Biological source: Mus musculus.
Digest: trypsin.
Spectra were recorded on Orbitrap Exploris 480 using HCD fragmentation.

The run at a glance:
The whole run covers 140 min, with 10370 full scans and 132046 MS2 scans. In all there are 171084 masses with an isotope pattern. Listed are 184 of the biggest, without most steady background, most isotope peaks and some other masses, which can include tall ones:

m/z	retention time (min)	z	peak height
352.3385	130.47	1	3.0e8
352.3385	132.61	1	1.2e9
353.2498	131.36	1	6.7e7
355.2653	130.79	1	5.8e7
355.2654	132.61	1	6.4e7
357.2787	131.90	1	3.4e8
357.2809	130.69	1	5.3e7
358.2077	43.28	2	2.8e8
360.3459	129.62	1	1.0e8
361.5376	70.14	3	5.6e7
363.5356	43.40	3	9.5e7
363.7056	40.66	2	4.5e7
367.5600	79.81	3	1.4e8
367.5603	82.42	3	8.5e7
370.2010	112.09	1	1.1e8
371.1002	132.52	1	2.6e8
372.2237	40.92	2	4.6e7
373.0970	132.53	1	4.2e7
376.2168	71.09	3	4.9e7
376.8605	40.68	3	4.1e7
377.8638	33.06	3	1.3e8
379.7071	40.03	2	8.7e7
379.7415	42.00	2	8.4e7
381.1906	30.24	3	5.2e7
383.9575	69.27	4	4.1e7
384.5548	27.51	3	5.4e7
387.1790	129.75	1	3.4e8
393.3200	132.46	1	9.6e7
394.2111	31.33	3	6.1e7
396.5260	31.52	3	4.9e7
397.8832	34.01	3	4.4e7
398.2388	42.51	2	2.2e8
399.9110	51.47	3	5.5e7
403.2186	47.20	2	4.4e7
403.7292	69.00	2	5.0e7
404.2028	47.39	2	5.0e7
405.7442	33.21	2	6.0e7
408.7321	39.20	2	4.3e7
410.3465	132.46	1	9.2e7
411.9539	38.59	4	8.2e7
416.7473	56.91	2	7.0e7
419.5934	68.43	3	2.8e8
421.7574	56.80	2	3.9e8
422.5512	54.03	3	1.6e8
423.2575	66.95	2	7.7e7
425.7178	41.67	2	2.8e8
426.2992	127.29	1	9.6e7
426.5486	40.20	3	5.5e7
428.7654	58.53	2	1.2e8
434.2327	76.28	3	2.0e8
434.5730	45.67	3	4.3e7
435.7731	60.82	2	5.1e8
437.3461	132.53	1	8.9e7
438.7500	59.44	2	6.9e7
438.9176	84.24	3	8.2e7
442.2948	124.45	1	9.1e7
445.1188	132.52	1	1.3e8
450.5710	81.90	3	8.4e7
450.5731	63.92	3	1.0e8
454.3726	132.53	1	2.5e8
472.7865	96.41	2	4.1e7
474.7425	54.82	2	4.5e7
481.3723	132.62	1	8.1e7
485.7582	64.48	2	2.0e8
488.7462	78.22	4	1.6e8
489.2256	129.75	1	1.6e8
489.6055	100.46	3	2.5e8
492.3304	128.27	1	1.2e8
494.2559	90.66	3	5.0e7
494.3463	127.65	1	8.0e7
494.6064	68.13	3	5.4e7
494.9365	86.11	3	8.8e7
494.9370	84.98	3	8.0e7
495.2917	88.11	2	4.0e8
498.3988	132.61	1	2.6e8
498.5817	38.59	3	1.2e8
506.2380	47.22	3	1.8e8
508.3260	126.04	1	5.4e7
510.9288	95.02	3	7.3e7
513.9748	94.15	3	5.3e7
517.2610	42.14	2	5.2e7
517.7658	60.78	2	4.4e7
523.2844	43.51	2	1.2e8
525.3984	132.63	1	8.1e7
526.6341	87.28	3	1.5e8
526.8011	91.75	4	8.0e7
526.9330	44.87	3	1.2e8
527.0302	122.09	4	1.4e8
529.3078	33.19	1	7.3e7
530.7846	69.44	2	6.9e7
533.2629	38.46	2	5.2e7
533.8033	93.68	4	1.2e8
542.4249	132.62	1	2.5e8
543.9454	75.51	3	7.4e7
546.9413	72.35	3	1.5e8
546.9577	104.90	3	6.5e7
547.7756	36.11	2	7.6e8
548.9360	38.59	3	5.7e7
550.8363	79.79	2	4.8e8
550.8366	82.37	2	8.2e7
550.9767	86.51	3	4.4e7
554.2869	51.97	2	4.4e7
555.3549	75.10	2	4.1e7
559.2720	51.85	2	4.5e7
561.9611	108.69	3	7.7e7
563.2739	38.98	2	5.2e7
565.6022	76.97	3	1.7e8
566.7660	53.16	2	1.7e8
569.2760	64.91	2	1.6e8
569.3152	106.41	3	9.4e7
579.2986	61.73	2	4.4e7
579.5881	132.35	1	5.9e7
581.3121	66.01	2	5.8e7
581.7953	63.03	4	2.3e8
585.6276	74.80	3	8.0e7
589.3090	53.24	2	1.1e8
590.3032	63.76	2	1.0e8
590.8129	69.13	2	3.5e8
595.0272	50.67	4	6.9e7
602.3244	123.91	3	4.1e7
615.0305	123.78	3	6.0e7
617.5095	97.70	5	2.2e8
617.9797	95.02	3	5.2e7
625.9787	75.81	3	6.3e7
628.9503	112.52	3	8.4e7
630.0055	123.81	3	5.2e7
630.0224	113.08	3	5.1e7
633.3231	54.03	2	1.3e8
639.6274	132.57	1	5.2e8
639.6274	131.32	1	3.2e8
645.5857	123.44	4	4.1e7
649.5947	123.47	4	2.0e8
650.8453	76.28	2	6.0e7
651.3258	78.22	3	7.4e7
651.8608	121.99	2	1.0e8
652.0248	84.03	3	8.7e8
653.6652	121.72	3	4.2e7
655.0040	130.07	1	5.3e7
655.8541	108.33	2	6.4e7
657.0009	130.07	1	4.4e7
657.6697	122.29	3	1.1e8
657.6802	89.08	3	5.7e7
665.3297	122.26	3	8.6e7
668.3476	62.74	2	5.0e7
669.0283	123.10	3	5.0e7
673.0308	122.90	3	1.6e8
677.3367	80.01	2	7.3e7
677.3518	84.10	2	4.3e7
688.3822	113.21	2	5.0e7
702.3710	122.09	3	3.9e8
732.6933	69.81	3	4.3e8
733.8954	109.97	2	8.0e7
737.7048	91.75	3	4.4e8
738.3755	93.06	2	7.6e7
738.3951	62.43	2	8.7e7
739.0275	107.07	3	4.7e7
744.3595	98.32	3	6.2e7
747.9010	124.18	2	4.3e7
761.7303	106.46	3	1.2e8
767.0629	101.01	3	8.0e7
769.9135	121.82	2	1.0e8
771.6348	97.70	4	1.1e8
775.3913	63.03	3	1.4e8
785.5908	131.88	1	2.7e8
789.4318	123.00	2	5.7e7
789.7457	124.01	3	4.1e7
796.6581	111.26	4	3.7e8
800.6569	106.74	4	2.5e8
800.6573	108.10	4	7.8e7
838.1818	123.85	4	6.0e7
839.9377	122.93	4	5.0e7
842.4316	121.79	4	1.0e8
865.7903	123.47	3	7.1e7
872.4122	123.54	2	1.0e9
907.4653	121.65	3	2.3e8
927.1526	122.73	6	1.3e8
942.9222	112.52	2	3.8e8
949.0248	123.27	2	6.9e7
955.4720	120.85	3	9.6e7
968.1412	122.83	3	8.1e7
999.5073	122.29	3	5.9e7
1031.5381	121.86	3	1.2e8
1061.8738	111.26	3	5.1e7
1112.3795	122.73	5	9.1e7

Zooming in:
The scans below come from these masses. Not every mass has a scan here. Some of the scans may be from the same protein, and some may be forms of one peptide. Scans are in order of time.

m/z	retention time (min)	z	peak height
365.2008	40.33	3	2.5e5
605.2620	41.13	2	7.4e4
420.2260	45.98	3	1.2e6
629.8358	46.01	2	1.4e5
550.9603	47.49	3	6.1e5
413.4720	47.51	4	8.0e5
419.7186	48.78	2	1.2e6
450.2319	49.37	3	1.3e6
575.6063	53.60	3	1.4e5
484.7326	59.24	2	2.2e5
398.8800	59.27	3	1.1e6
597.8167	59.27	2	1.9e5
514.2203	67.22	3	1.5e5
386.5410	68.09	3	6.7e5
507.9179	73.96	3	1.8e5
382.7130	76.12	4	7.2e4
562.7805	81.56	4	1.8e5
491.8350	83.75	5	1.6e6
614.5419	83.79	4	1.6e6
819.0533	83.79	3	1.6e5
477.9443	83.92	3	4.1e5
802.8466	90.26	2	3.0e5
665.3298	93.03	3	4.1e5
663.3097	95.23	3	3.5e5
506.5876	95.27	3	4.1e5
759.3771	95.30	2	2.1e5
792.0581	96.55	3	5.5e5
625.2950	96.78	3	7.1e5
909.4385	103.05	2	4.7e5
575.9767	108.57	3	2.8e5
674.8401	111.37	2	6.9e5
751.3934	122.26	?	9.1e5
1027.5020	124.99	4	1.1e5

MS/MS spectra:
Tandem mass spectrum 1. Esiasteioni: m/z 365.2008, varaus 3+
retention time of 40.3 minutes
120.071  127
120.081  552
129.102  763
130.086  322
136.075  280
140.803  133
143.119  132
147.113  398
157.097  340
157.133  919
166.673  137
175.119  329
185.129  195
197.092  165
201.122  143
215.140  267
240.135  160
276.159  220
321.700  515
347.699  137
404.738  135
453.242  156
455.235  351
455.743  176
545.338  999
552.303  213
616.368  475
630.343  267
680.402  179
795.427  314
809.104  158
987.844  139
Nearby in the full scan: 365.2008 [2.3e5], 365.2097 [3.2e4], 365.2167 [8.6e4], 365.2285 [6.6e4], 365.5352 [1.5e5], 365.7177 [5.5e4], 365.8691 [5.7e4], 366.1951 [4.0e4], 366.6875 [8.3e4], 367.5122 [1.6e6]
Ion assignments: 147.113 is y1+; 276.159 is y2+; 552.303 is y4+; 680.402 is y5+; 795.427 is y6+; 455.235 is y7++; 185.129 is b2+; 129.102 is y1-H2O+; 130.086 is y1-NH3+; 157.133 is a2+; 136.075 is immonium Y
Candidate: ALNDKLYEK
Match probability: 0.99
Other possibilities: none in contention
From: Protein VAC14 homolog (Vac14, Q80WQ2)

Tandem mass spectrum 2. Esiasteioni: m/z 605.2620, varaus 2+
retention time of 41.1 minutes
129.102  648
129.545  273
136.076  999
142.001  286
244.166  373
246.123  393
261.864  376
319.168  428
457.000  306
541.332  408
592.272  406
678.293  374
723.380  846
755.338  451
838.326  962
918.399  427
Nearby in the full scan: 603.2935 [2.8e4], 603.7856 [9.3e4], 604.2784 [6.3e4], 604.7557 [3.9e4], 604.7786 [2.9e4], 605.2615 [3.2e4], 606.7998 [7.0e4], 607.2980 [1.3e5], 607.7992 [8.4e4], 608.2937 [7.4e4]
Ion assignments: 319.168 is y3+; 592.272 is y6+; 755.338 is y7+; 918.399 is y8+; 136.076 is immonium Y
Candidate: QYYYSADGSR
Match probability: 0.90
Other possibilities: none in contention
From: Rho GTPase-activating protein 12 (Arhgap12, Q8C0D4)

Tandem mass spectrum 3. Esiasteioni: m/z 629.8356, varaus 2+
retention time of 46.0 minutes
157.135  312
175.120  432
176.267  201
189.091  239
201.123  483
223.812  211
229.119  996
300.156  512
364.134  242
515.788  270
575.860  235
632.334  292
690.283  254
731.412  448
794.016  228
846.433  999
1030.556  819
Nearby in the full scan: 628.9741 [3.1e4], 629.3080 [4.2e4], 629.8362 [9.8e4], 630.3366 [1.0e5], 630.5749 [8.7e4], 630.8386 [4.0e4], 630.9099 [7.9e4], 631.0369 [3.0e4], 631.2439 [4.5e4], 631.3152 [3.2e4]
Ion assignments: 175.120 is y1+; 632.334 is y5+; 731.412 is y6+; 846.433 is y7+; 1030.556 is y9+; 229.119 is b2+; 300.156 is b3+; 201.123 is a2+
Candidate: VEAIDVEEAKR
Match probability: 0.99
Other possibilities: none in contention
From: DNA replication licensing factor MCM4 (Mcm4, P49717)

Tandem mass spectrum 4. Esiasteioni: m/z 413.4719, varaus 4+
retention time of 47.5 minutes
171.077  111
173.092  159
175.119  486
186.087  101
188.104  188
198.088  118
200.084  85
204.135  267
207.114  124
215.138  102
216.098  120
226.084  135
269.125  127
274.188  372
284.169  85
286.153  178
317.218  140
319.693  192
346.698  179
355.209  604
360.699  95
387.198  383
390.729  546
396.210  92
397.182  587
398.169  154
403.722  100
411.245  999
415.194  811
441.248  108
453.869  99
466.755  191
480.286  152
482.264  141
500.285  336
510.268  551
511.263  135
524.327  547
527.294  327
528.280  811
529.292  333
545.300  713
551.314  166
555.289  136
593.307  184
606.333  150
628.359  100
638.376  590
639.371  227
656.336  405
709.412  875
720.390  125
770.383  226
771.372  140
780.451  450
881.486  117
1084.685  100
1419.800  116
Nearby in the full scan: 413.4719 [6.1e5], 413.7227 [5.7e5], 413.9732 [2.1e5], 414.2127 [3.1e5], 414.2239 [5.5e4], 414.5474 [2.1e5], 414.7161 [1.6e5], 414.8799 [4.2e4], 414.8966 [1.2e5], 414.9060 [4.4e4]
Ion assignments: 175.119 is y1+; 274.188 is y2+; 411.245 is y3+; 524.327 is y4+; 638.376 is y5+; 319.693 is y5++; 709.412 is y6+; 355.209 is y6++; 780.451 is y7+; 390.729 is y7++; 881.486 is y8+; 441.248 is y8++; 286.153 is b2+; 415.194 is b3+; 528.280 is b4+; 656.336 is b5+; 770.383 is b6+; 346.698 is y6-NH3++; 269.125 is b2-NH3+; 397.182 is b3-H2O+; 398.169 is b3-NH3+; 510.268 is b4-H2O+; 387.198 is a3+; 500.285 is a4+; 173.092 is TA internal; 186.087 is AN internal; 188.104 is NT-CO internal; 198.088 is NT-H2O internal; 216.098 is NT internal; 527.294 is RELQ internal
Candidate: ERELQNTAANLHVR
Match probability: 0.99
Other possibilities: none in contention
From: Secretory carrier-associated membrane protein 2 (Scamp2, Q9ERN0)

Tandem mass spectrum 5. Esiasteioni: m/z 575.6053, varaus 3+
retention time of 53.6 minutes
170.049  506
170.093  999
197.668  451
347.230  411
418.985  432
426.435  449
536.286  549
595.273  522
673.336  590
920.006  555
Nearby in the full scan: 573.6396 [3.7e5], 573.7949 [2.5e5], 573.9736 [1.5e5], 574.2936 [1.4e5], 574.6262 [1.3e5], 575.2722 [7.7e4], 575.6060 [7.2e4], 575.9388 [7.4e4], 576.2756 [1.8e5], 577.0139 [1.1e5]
Ion assignments: 536.286 is y4+; 673.336 is y5+; 595.273 is b10++
Candidate: NMYKEGDLTHFNQK
Match probability: 0.60
Other possibilities: none in contention
From: Xanthine dehydrogenase/oxidase (Xdh, Q00519), if the peptide is right

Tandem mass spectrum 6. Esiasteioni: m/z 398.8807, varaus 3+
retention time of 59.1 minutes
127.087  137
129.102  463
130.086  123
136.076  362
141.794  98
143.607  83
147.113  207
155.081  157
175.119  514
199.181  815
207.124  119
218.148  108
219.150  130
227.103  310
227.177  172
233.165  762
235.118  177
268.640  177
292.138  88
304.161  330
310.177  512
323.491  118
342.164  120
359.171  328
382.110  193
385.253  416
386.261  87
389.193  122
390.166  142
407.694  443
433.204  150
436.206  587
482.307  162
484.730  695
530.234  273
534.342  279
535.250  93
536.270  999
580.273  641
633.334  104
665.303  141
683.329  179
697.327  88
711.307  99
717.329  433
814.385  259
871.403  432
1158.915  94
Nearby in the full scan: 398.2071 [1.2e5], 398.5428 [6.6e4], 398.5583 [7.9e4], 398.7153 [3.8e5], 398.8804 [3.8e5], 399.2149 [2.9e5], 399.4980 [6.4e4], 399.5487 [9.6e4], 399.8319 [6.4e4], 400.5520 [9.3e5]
Ion assignments: 175.119 is y1+; 304.161 is y2+; 433.204 is y3+; 580.273 is y4+; 717.329 is y5+; 359.171 is y5++; 814.385 is y6+; 407.694 is y6++; 871.403 is y7+; 436.206 is y7++; 484.730 is y8++; 323.491 is y8+++; 227.177 is b2+; 199.181 is a2+; 127.087 is PG-CO internal; 155.081 is PG internal; 207.124 is PH-CO internal; 235.118 is PH internal; 292.138 is GPH internal; 389.193 is PGPH internal; 665.303 is PGPHFE internal
Candidate: ILPGPHFEER
Match probability: 0.99
Other possibilities: none in contention
From: Vacuolar protein sorting-associated protein 33A (Vps33a, Q9D2N9)

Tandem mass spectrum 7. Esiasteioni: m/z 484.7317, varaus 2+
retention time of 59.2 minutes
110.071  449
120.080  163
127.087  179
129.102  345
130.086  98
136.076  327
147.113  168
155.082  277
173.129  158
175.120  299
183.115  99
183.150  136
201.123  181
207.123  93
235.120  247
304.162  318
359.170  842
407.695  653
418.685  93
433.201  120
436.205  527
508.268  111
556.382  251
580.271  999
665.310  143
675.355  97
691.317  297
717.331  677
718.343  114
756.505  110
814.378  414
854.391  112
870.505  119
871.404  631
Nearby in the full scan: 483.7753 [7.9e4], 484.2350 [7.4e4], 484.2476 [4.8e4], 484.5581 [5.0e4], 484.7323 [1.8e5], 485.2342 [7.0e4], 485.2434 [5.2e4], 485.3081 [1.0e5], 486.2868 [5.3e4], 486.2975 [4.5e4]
Against scan 6, this peptide measures about 226.17 Da lighter. Shared peaks include scan 6's y3+, y4+, y5+, y5++, y6+, y6++, y7+ and y7++.
Ion assignments: 175.120 is y1+; 304.162 is y2+; 433.201 is y3+; 580.271 is y4+; 717.331 is y5+; 359.170 is y5++; 814.378 is y6+; 407.695 is y6++; 871.404 is y7+; 436.205 is y7++; 155.082 is b2+; 665.310 is b6+; 127.087 is a2+; 207.123 is PH-CO internal; 235.120 is PH internal; 110.071 is immonium H; 120.080 is immonium F
Candidate: PGPHFEER
Match probability: 0.99
Other possibilities: none in contention
From: Vacuolar protein sorting-associated protein 33A (Vps33a, Q9D2N9)

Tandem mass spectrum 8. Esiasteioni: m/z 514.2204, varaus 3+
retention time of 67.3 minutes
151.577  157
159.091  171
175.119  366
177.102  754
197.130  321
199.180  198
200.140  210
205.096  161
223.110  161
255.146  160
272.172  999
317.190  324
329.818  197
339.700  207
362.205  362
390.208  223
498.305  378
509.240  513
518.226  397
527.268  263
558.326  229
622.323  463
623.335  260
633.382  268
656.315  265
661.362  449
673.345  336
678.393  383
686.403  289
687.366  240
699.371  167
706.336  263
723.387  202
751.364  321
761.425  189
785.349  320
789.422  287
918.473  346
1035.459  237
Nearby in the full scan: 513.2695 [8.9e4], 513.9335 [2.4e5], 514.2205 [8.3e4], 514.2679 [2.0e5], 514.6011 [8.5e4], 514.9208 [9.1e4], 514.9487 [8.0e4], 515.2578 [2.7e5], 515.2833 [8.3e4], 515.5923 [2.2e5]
Ion assignments: 175.119 is y1+; 390.208 is y4+; 527.268 is y5+; 656.315 is y6+; 785.349 is y7+; 1035.459 is y9+; 518.226 is y9++; 205.096 is b2+; 177.102 is a2+; 159.091 is immonium W
Candidate: GFDWSYEEHGSAR
Match probability: 0.99
Other possibilities: none in contention
From: Negative elongation factor E (Nelfe, P19426)

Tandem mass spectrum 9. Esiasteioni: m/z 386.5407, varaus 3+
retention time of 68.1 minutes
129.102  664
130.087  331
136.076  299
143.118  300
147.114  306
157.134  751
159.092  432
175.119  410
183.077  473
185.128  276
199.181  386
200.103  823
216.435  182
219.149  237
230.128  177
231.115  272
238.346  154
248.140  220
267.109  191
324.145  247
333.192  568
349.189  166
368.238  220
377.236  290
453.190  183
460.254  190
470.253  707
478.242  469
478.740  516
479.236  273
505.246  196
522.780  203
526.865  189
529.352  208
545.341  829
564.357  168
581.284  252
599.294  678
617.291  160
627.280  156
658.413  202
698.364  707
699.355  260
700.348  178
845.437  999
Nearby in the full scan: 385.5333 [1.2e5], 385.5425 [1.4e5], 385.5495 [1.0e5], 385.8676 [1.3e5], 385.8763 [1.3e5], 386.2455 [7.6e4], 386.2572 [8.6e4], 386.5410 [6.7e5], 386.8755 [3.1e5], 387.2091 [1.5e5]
Ion assignments: 147.114 is y1+; 333.192 is y2+; 470.253 is y3+; 599.294 is y4+; 698.364 is y5+; 845.437 is y6+; 185.128 is b2+; 460.254 is b4+; 129.102 is y1-H2O+; 130.087 is y1-NH3+; 581.284 is y4-H2O+; 478.242 is y7-H2O++; 478.740 is y7-NH3++; 157.134 is a2+; 200.103 is AQ internal; 267.109 is EH internal; 324.145 is HW internal; 453.190 is EHW internal; 159.092 is immonium W
Candidate: LAQFVEHWK
Match probability: 0.99
Other possibilities: none in contention
From: Spectrin alpha chain, non-erythrocytic 1 (Sptan1, P16546)

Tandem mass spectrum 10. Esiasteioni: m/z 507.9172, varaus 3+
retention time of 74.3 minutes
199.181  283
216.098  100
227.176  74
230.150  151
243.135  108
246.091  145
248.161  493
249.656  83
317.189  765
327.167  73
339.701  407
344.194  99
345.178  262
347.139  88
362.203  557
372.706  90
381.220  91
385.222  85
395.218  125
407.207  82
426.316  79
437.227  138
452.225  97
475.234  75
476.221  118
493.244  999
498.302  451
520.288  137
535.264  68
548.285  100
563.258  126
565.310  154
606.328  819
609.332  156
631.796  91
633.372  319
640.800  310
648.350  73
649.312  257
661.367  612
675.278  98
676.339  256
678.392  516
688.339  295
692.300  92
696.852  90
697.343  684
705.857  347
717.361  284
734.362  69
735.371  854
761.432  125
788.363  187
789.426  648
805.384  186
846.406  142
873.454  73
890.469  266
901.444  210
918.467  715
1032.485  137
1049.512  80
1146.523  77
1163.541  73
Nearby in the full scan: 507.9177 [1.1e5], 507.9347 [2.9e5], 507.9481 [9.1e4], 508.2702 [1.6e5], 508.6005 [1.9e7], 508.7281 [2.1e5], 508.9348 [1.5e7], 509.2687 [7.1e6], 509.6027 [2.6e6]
Ion assignments: 248.161 is y2+; 362.203 is y3+; 493.244 is y4+; 606.328 is y5+; 649.312 is y10++; 705.857 is y11++; 381.220 is b3+; 230.150 is y2-H2O+; 344.194 is y3-H2O+; 345.178 is y3-NH3+; 475.234 is y4-H2O+; 476.221 is y4-NH3+; 640.800 is y10-NH3++; 696.852 is y11-H2O++; 697.343 is y11-NH3++; 347.139 is MNT internal
Candidate: [Gln->pyro-Glu]-QLREYQDLMNTK
Match probability: 0.75
Other possibilities: [Gln->pyro-Glu]-QLREYDQLMNTK (0.25)
Two adjacent residues could be the other way round.
From: Keratin, type II cytoskeletal 80 (Krt80, Q0VBK2) (or a close relative), a common contaminant, if the peptide is right

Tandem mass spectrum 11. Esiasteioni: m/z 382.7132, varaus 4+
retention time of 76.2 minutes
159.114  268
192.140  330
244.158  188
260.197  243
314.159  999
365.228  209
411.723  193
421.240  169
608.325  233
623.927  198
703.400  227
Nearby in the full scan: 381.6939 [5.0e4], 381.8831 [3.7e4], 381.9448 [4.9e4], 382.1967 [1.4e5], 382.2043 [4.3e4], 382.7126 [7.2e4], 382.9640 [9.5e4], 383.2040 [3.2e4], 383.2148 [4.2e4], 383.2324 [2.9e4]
Ion assignments: 260.197 is y2+; 703.400 is y5+; 608.325 is y9++
Candidate: LAQFVEHWKELK
Match probability: 0.70
Other possibilities: none in contention
From: Spectrin alpha chain, non-erythrocytic 1 (Sptan1, P16546), if the peptide is right

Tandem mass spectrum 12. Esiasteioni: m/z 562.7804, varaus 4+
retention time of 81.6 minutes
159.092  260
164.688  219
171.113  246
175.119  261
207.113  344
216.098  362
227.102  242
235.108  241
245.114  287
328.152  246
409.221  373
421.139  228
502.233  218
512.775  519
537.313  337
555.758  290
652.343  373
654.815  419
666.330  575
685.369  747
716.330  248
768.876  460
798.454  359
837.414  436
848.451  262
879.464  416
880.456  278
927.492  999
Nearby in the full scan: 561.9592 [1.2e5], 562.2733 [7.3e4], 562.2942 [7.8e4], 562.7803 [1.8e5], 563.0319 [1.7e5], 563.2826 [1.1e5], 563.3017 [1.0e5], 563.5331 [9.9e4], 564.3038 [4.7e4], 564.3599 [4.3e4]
Ion assignments: 175.119 is y1+; 409.221 is y3+; 537.313 is y4+; 652.343 is y5+; 879.464 is y8+; 654.815 is y12++; 768.876 is y14++; 837.414 is y15++; 235.108 is b2+; 207.113 is a2+
Candidate: FSQVLHDIGENEGGIDKFSR
Match probability: 0.90
Other possibilities: none in contention
From: 1,4-alpha-glucan-branching enzyme (Gbe1, Q9D6Y9)

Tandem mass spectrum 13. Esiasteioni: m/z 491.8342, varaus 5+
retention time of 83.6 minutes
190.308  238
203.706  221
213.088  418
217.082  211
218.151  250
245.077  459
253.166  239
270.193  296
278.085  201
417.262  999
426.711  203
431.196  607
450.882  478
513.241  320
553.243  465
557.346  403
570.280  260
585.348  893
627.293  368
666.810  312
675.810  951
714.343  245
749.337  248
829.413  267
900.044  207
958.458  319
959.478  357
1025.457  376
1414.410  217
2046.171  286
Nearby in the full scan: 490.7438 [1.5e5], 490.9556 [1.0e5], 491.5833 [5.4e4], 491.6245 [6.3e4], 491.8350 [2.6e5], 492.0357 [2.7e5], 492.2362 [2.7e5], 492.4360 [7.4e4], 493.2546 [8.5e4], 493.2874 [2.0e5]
Ion assignments: 218.151 is y2+; 714.343 is y6+; 1025.457 is y9+; 513.241 is y9++; 627.293 is y11++; 675.810 is y12++; 450.882 is y12+++; 749.337 is y13++; 270.193 is b2+; 417.262 is b3+; 585.348 is b5+; 829.413 is b7+; 958.458 is b8+; 666.810 is y12-H2O++; 253.166 is b2-NH3+; 213.088 is PD internal; 217.082 is ED-CO internal; 245.077 is ED internal
Candidate: LRFPAEDEFPDLSSHNNHMAK
Match probability: 0.99
Other possibilities: none in contention
From: Creatine kinase B-type (Ckb, Q04447)

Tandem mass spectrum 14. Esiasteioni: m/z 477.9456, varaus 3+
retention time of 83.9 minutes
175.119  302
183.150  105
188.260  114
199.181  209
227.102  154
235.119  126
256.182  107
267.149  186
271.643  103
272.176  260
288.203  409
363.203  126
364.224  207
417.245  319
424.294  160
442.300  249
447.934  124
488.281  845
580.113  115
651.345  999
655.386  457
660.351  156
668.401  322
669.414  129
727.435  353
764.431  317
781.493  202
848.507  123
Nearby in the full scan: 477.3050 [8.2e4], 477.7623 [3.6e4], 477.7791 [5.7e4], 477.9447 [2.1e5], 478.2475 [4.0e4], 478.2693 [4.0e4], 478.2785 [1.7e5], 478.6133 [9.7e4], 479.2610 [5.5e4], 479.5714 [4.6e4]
Ion assignments: 175.119 is y1+; 288.203 is y2+; 417.245 is y3+; 488.281 is y4+; 651.345 is y5+; 764.431 is y6+; 442.300 is b4+; 668.401 is b6+; 781.493 is b7+; 424.294 is b4-H2O+; 227.102 is PE internal
Candidate: KVLTPELYAELR
Match probability: 0.99
Other possibilities: none in contention
From: Creatine kinase B-type (Ckb, Q04447)

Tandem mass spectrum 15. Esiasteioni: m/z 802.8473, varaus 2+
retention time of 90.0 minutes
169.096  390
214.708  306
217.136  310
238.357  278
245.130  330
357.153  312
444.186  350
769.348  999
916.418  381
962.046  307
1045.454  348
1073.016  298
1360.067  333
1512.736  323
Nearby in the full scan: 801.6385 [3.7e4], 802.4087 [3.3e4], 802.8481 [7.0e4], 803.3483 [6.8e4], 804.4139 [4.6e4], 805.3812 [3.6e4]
Ion assignments: 357.153 is y3+; 444.186 is y4+; 769.348 is y7+; 916.418 is y8+; 1045.454 is y9+; 245.130 is b2+; 217.136 is a2+; 169.096 is PA internal
Candidate: FPAEDEFPDLSSHN
Match probability: 0.90
Other possibilities: none in contention
From: Creatine kinase B-type (Ckb, Q04447)

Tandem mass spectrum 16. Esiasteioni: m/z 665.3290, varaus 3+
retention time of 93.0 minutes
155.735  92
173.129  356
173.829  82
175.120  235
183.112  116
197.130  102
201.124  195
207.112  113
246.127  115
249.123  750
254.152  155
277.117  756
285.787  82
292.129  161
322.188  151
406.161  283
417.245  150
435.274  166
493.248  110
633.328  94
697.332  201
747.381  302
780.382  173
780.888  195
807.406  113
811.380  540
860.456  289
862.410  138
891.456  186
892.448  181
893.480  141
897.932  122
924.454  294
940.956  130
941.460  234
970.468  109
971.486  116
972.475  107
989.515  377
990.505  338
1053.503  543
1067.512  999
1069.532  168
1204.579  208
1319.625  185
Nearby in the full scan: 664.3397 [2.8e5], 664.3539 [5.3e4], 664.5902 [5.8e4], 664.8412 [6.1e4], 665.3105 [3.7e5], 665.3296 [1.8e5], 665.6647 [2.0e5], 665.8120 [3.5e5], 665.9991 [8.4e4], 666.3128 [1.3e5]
Ion assignments: 175.120 is y1+; 417.245 is y3+; 807.406 is y6+; 970.468 is y7+; 1067.512 is y8+; 1204.579 is y9+; 780.382 is y13++; 940.956 is y16++; 201.124 is b2+; 183.112 is b2-H2O+; 254.152 is b3-H2O+; 173.129 is a2+; 292.129 is AYG internal; 780.888 is y13++ 13C; 941.460 is y16++ 13C
Candidate: ISAYGALNHPYFQDLER
Match probability: 0.99
Other possibilities: none in contention
From: Cyclin-dependent kinase 6 (Cdk6, Q64261)
Probable second peptide in the scan: FEELNM[Oxidation]DLFR, charge 2, m/z 665.31; its peaks: 277.117 is b2+; 322.188 is y2+; 406.161 is b3+; 435.274 is y3+; 697.332 is y5+; 811.380 is y6+; 1053.503 is y8+

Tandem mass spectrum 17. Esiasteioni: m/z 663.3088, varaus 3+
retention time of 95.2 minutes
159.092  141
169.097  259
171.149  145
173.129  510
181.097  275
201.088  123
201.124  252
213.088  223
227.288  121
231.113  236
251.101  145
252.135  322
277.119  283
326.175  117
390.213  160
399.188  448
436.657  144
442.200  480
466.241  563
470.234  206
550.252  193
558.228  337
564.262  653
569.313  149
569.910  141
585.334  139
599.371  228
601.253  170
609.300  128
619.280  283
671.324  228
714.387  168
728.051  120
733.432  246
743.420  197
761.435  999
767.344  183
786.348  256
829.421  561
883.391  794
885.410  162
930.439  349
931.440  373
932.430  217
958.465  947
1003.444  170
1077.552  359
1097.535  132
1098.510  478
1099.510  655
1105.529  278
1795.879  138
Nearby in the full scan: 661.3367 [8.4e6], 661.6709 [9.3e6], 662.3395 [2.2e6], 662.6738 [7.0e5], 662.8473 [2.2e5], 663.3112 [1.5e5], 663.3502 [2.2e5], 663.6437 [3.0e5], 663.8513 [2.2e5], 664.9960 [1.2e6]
Against scan 13, this peptide measures about 467.23 Da lighter. Shared peaks include scan 13's b7+ and b8+. Shifted by that mass, divided by the ion's charge: scan 13's y9+ to 558.228 (y5+ here), y12++ to 442.200 (y8++ here).
Ion assignments: 558.228 is y5+; 883.391 is y8+; 442.200 is y8++; 829.421 is b7+; 958.465 is b8+; 1105.529 is b9+
Candidate: LRFPAEDEFPDLSSHNN
Match probability: 0.90
Other possibilities: none in contention
From: Creatine kinase B-type (Ckb, Q04447)

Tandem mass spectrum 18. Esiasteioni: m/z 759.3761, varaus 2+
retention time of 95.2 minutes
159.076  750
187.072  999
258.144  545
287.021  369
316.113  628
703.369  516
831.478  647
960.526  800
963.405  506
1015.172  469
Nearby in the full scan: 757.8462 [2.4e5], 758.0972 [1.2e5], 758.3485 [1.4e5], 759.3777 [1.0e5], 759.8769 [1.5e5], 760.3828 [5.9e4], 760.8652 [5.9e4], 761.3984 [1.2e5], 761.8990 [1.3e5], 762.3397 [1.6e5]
Ion assignments: 703.369 is y5+; 831.478 is y6+; 960.526 is y7+; 187.072 is b2+; 316.113 is b3+; 258.144 is y2-H2O+; 159.076 is a2+
Candidate: DAEELEKWIQEK
Match probability: 0.90
Other possibilities: none in contention
From: Spectrin alpha chain, non-erythrocytic 1 (Sptan1, P16546)

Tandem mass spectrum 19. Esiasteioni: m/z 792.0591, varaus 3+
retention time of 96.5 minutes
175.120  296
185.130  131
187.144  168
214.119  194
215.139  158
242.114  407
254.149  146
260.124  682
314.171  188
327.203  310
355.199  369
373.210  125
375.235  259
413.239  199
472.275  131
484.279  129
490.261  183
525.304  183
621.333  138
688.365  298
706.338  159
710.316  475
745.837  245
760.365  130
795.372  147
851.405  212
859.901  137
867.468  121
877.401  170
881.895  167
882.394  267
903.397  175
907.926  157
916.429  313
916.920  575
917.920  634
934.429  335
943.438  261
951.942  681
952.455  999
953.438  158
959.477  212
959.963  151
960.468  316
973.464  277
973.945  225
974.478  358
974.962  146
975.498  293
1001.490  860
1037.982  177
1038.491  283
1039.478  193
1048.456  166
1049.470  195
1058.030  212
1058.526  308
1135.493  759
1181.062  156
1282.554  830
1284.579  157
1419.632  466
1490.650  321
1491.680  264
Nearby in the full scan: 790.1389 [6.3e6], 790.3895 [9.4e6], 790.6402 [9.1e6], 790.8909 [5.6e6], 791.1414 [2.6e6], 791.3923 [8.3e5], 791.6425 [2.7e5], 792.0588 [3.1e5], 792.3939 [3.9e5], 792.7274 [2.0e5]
Ion assignments: 175.120 is y1+; 375.235 is y3+; 490.261 is y4+; 706.338 is y6+; 877.401 is y8+; 934.429 is y9+; 1048.456 is y10+; 1135.493 is y11+; 1282.554 is y12+; 1419.632 is y13+; 710.316 is y13++; 1490.650 is y14+; 745.837 is y14++; 795.372 is y15++; 859.901 is y16++; 916.429 is y17++; 951.942 is y18++; 1001.490 is y19++; 1058.030 is y20++; 260.124 is b3+; 373.210 is b4+; 472.275 is b5+; 907.926 is y17-NH3++; 943.438 is y18-NH3++; 242.114 is b3-H2O+; 355.199 is b4-H2O+; 525.304 is b6-H2O+; 185.130 is AL internal; 187.144 is TI-CO internal; 215.139 is TI internal; 314.171 is ALE internal; 413.239 is VALE internal; 1058.526 is y20++ 13C
Candidate: TGTIVALEVAHFSNGGNSEDLSR
Match probability: 0.99
Other possibilities: none in contention
From: Xanthine dehydrogenase/oxidase (Xdh, Q00519)

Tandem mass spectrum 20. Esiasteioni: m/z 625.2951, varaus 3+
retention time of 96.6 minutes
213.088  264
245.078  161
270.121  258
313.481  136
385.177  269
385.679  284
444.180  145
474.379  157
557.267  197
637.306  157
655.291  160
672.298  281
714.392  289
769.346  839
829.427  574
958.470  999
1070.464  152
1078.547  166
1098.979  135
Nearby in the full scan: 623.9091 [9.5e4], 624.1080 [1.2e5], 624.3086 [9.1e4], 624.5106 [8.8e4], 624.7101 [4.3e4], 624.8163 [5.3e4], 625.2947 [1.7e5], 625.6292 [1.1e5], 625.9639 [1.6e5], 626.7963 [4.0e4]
Relative to scan 17, the neutral mass is about 114.04 Da lighter. Shared peaks include that scan's b7+ and b8+. Moved by the same mass, divided by the ion's charge: scan 17's y5+ to 444.180 (y4+ here), y8+ to 769.346 (y7+ here), y8++ to 385.177 (y7++ here).
Ion assignments: 270.121 is y2+; 444.180 is y4+; 557.267 is y5+; 672.298 is y6+; 769.346 is y7+; 385.177 is y7++; 714.392 is b6+; 829.427 is b7+; 958.470 is b8+; 213.088 is PD internal; 245.078 is ED internal
Candidate: LRFPAEDEFPDLSSHN
Match probability: 0.99
Other possibilities: none in contention
From: Creatine kinase B-type (Ckb, Q04447)

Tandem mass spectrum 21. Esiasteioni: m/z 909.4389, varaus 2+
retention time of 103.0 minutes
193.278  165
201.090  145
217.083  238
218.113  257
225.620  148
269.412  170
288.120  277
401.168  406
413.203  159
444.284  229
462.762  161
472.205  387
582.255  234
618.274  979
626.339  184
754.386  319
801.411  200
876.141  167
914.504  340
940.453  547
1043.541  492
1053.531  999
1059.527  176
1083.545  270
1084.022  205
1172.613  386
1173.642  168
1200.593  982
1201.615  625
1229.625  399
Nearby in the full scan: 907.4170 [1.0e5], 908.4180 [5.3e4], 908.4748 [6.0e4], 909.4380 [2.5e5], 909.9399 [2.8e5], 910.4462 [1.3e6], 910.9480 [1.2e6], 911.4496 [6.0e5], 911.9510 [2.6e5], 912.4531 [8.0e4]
Ion assignments: 218.113 is y2+; 618.274 is y6+; 626.339 is b5+; 754.386 is b6+; 940.453 is b8+; 1053.531 is b9+; 1200.593 is b10+; 201.090 is y2-NH3+; 1172.613 is a10+; 217.083 is TD internal; 288.120 is TDA internal; 401.168 is PSTD internal; 472.205 is PSTDA internal
Candidate: FLLDHQGELFPSTDAQ
Match probability: 0.90
Other possibilities: none in contention
From: Rho GTPase-activating protein 1 (Arhgap1, Q5FWK3)

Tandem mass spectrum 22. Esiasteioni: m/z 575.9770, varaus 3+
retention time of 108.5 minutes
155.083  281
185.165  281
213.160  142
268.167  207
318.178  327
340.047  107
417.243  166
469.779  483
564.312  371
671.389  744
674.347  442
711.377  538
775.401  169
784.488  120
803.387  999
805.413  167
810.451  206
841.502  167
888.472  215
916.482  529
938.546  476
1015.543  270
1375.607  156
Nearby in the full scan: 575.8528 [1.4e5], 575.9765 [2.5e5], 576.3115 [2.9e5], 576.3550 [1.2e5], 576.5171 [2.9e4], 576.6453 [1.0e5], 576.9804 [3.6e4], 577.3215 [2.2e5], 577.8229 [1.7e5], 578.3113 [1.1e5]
Ion assignments: 318.178 is y3+; 417.243 is y4+; 564.312 is y5+; 711.377 is y6+; 810.451 is y7+; 674.347 is b6+; 803.387 is b7+; 916.482 is b8+; 1015.543 is b9+; 888.472 is a8+; 185.165 is LV-CO internal; 213.160 is LV internal
Candidate: TRTTVDELVFFVNGK
Match probability: 0.99
Other possibilities: none in contention
From: Xanthine dehydrogenase/oxidase (Xdh, Q00519)

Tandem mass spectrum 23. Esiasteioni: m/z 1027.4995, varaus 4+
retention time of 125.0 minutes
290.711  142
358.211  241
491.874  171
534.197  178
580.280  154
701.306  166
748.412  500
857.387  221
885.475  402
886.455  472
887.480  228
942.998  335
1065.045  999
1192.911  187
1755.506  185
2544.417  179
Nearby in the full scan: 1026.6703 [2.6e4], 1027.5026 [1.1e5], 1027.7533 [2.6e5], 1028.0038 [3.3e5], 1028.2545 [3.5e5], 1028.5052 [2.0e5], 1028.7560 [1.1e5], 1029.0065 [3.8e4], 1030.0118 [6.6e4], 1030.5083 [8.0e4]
Ion assignments: 748.412 is y6+; 885.475 is y7+; 886.455 is y15++; 942.998 is y16++; 1065.045 is y18++; 701.306 is b7+; 857.387 is b9+
Candidate: MEPAGSQGVWGLDDFQFLPFIWGSSQLIDHPHLEPR
Match probability: 0.60
Other possibilities: none in contention
From: Serine/threonine-protein phosphatase 2A activator (Ptpa, P58389), if the peptide is right

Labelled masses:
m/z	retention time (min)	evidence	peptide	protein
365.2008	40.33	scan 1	ALNDKLYEK	Vac14
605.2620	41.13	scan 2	QYYYSADGSR	Arhgap12
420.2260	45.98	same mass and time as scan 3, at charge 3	VEAIDVEEAKR	Mcm4
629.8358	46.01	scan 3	VEAIDVEEAKR	Mcm4
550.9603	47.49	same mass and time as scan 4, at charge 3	ERELQNTAANLHVR	Scamp2
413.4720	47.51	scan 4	ERELQNTAANLHVR	Scamp2
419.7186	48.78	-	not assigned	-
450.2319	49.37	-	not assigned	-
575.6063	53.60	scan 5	NMYKEGDLTHFNQK (uncertain)	Xdh, if the peptide is right
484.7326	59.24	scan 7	PGPHFEER	Vps33a
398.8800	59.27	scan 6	ILPGPHFEER	Vps33a
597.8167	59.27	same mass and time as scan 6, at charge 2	ILPGPHFEER	Vps33a
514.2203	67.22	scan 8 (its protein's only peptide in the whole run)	GFDWSYEEHGSAR	Nelfe (rests on one peptide)
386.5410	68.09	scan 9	LAQFVEHWK	Sptan1
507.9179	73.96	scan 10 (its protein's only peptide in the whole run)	[Gln->pyro-Glu]-QLREYQDLMNTK (uncertain)	Krt80 (or a close relative), a contaminant, if the peptide is right (rests on one peptide)
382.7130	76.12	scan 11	LAQFVEHWKELK (uncertain)	Sptan1, if the peptide is right
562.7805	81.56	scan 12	FSQVLHDIGENEGGIDKFSR	Gbe1
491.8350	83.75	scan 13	LRFPAEDEFPDLSSHNNHMAK	Ckb
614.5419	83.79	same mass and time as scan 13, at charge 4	LRFPAEDEFPDLSSHNNHMAK	Ckb
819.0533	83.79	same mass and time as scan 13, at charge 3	LRFPAEDEFPDLSSHNNHMAK	Ckb
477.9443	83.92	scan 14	KVLTPELYAELR	Ckb
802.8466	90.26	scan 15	FPAEDEFPDLSSHN	Ckb
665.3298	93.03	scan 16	ISAYGALNHPYFQDLER	Cdk6
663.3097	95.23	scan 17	LRFPAEDEFPDLSSHNN	Ckb
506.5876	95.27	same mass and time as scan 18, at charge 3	DAEELEKWIQEK	Sptan1
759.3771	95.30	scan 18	DAEELEKWIQEK	Sptan1
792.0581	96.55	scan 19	TGTIVALEVAHFSNGGNSEDLSR	Xdh
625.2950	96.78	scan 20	LRFPAEDEFPDLSSHN	Ckb
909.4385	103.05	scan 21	FLLDHQGELFPSTDAQ	Arhgap1
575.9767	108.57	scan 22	TRTTVDELVFFVNGK	Xdh
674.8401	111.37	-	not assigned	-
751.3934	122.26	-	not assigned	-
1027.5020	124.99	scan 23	MEPAGSQGVWGLDDFQFLPFIWGSSQLIDHPHLEPR (uncertain)	Ptpa, if the peptide is right

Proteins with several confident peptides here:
- Scans 6 and 7: 2 peptides of Vacuolar protein sorting-associated protein 33A (Vps33a, Q9D2N9). These scans cover residues 519-528 of its 598 residues.
- Scans 9 and 18: 2 peptides of Spectrin alpha chain, non-erythrocytic 1 (Sptan1, P16546). These scans cover residues 52-63 and 1845-1853 of its 2472 residues. Scan 11 may belong here too.
- Scans 13, 14, 15, 17 and 20: 5 peptides of Creatine kinase B-type (Ckb, Q04447). These scans cover residues 12-43 of its 381 residues.
- Scans 19 and 22: 2 peptides of Xanthine dehydrogenase/oxidase (Xdh, Q00519). These scans cover residues 2-16 and 856-878 of its 1335 residues. Scan 5 may belong here too.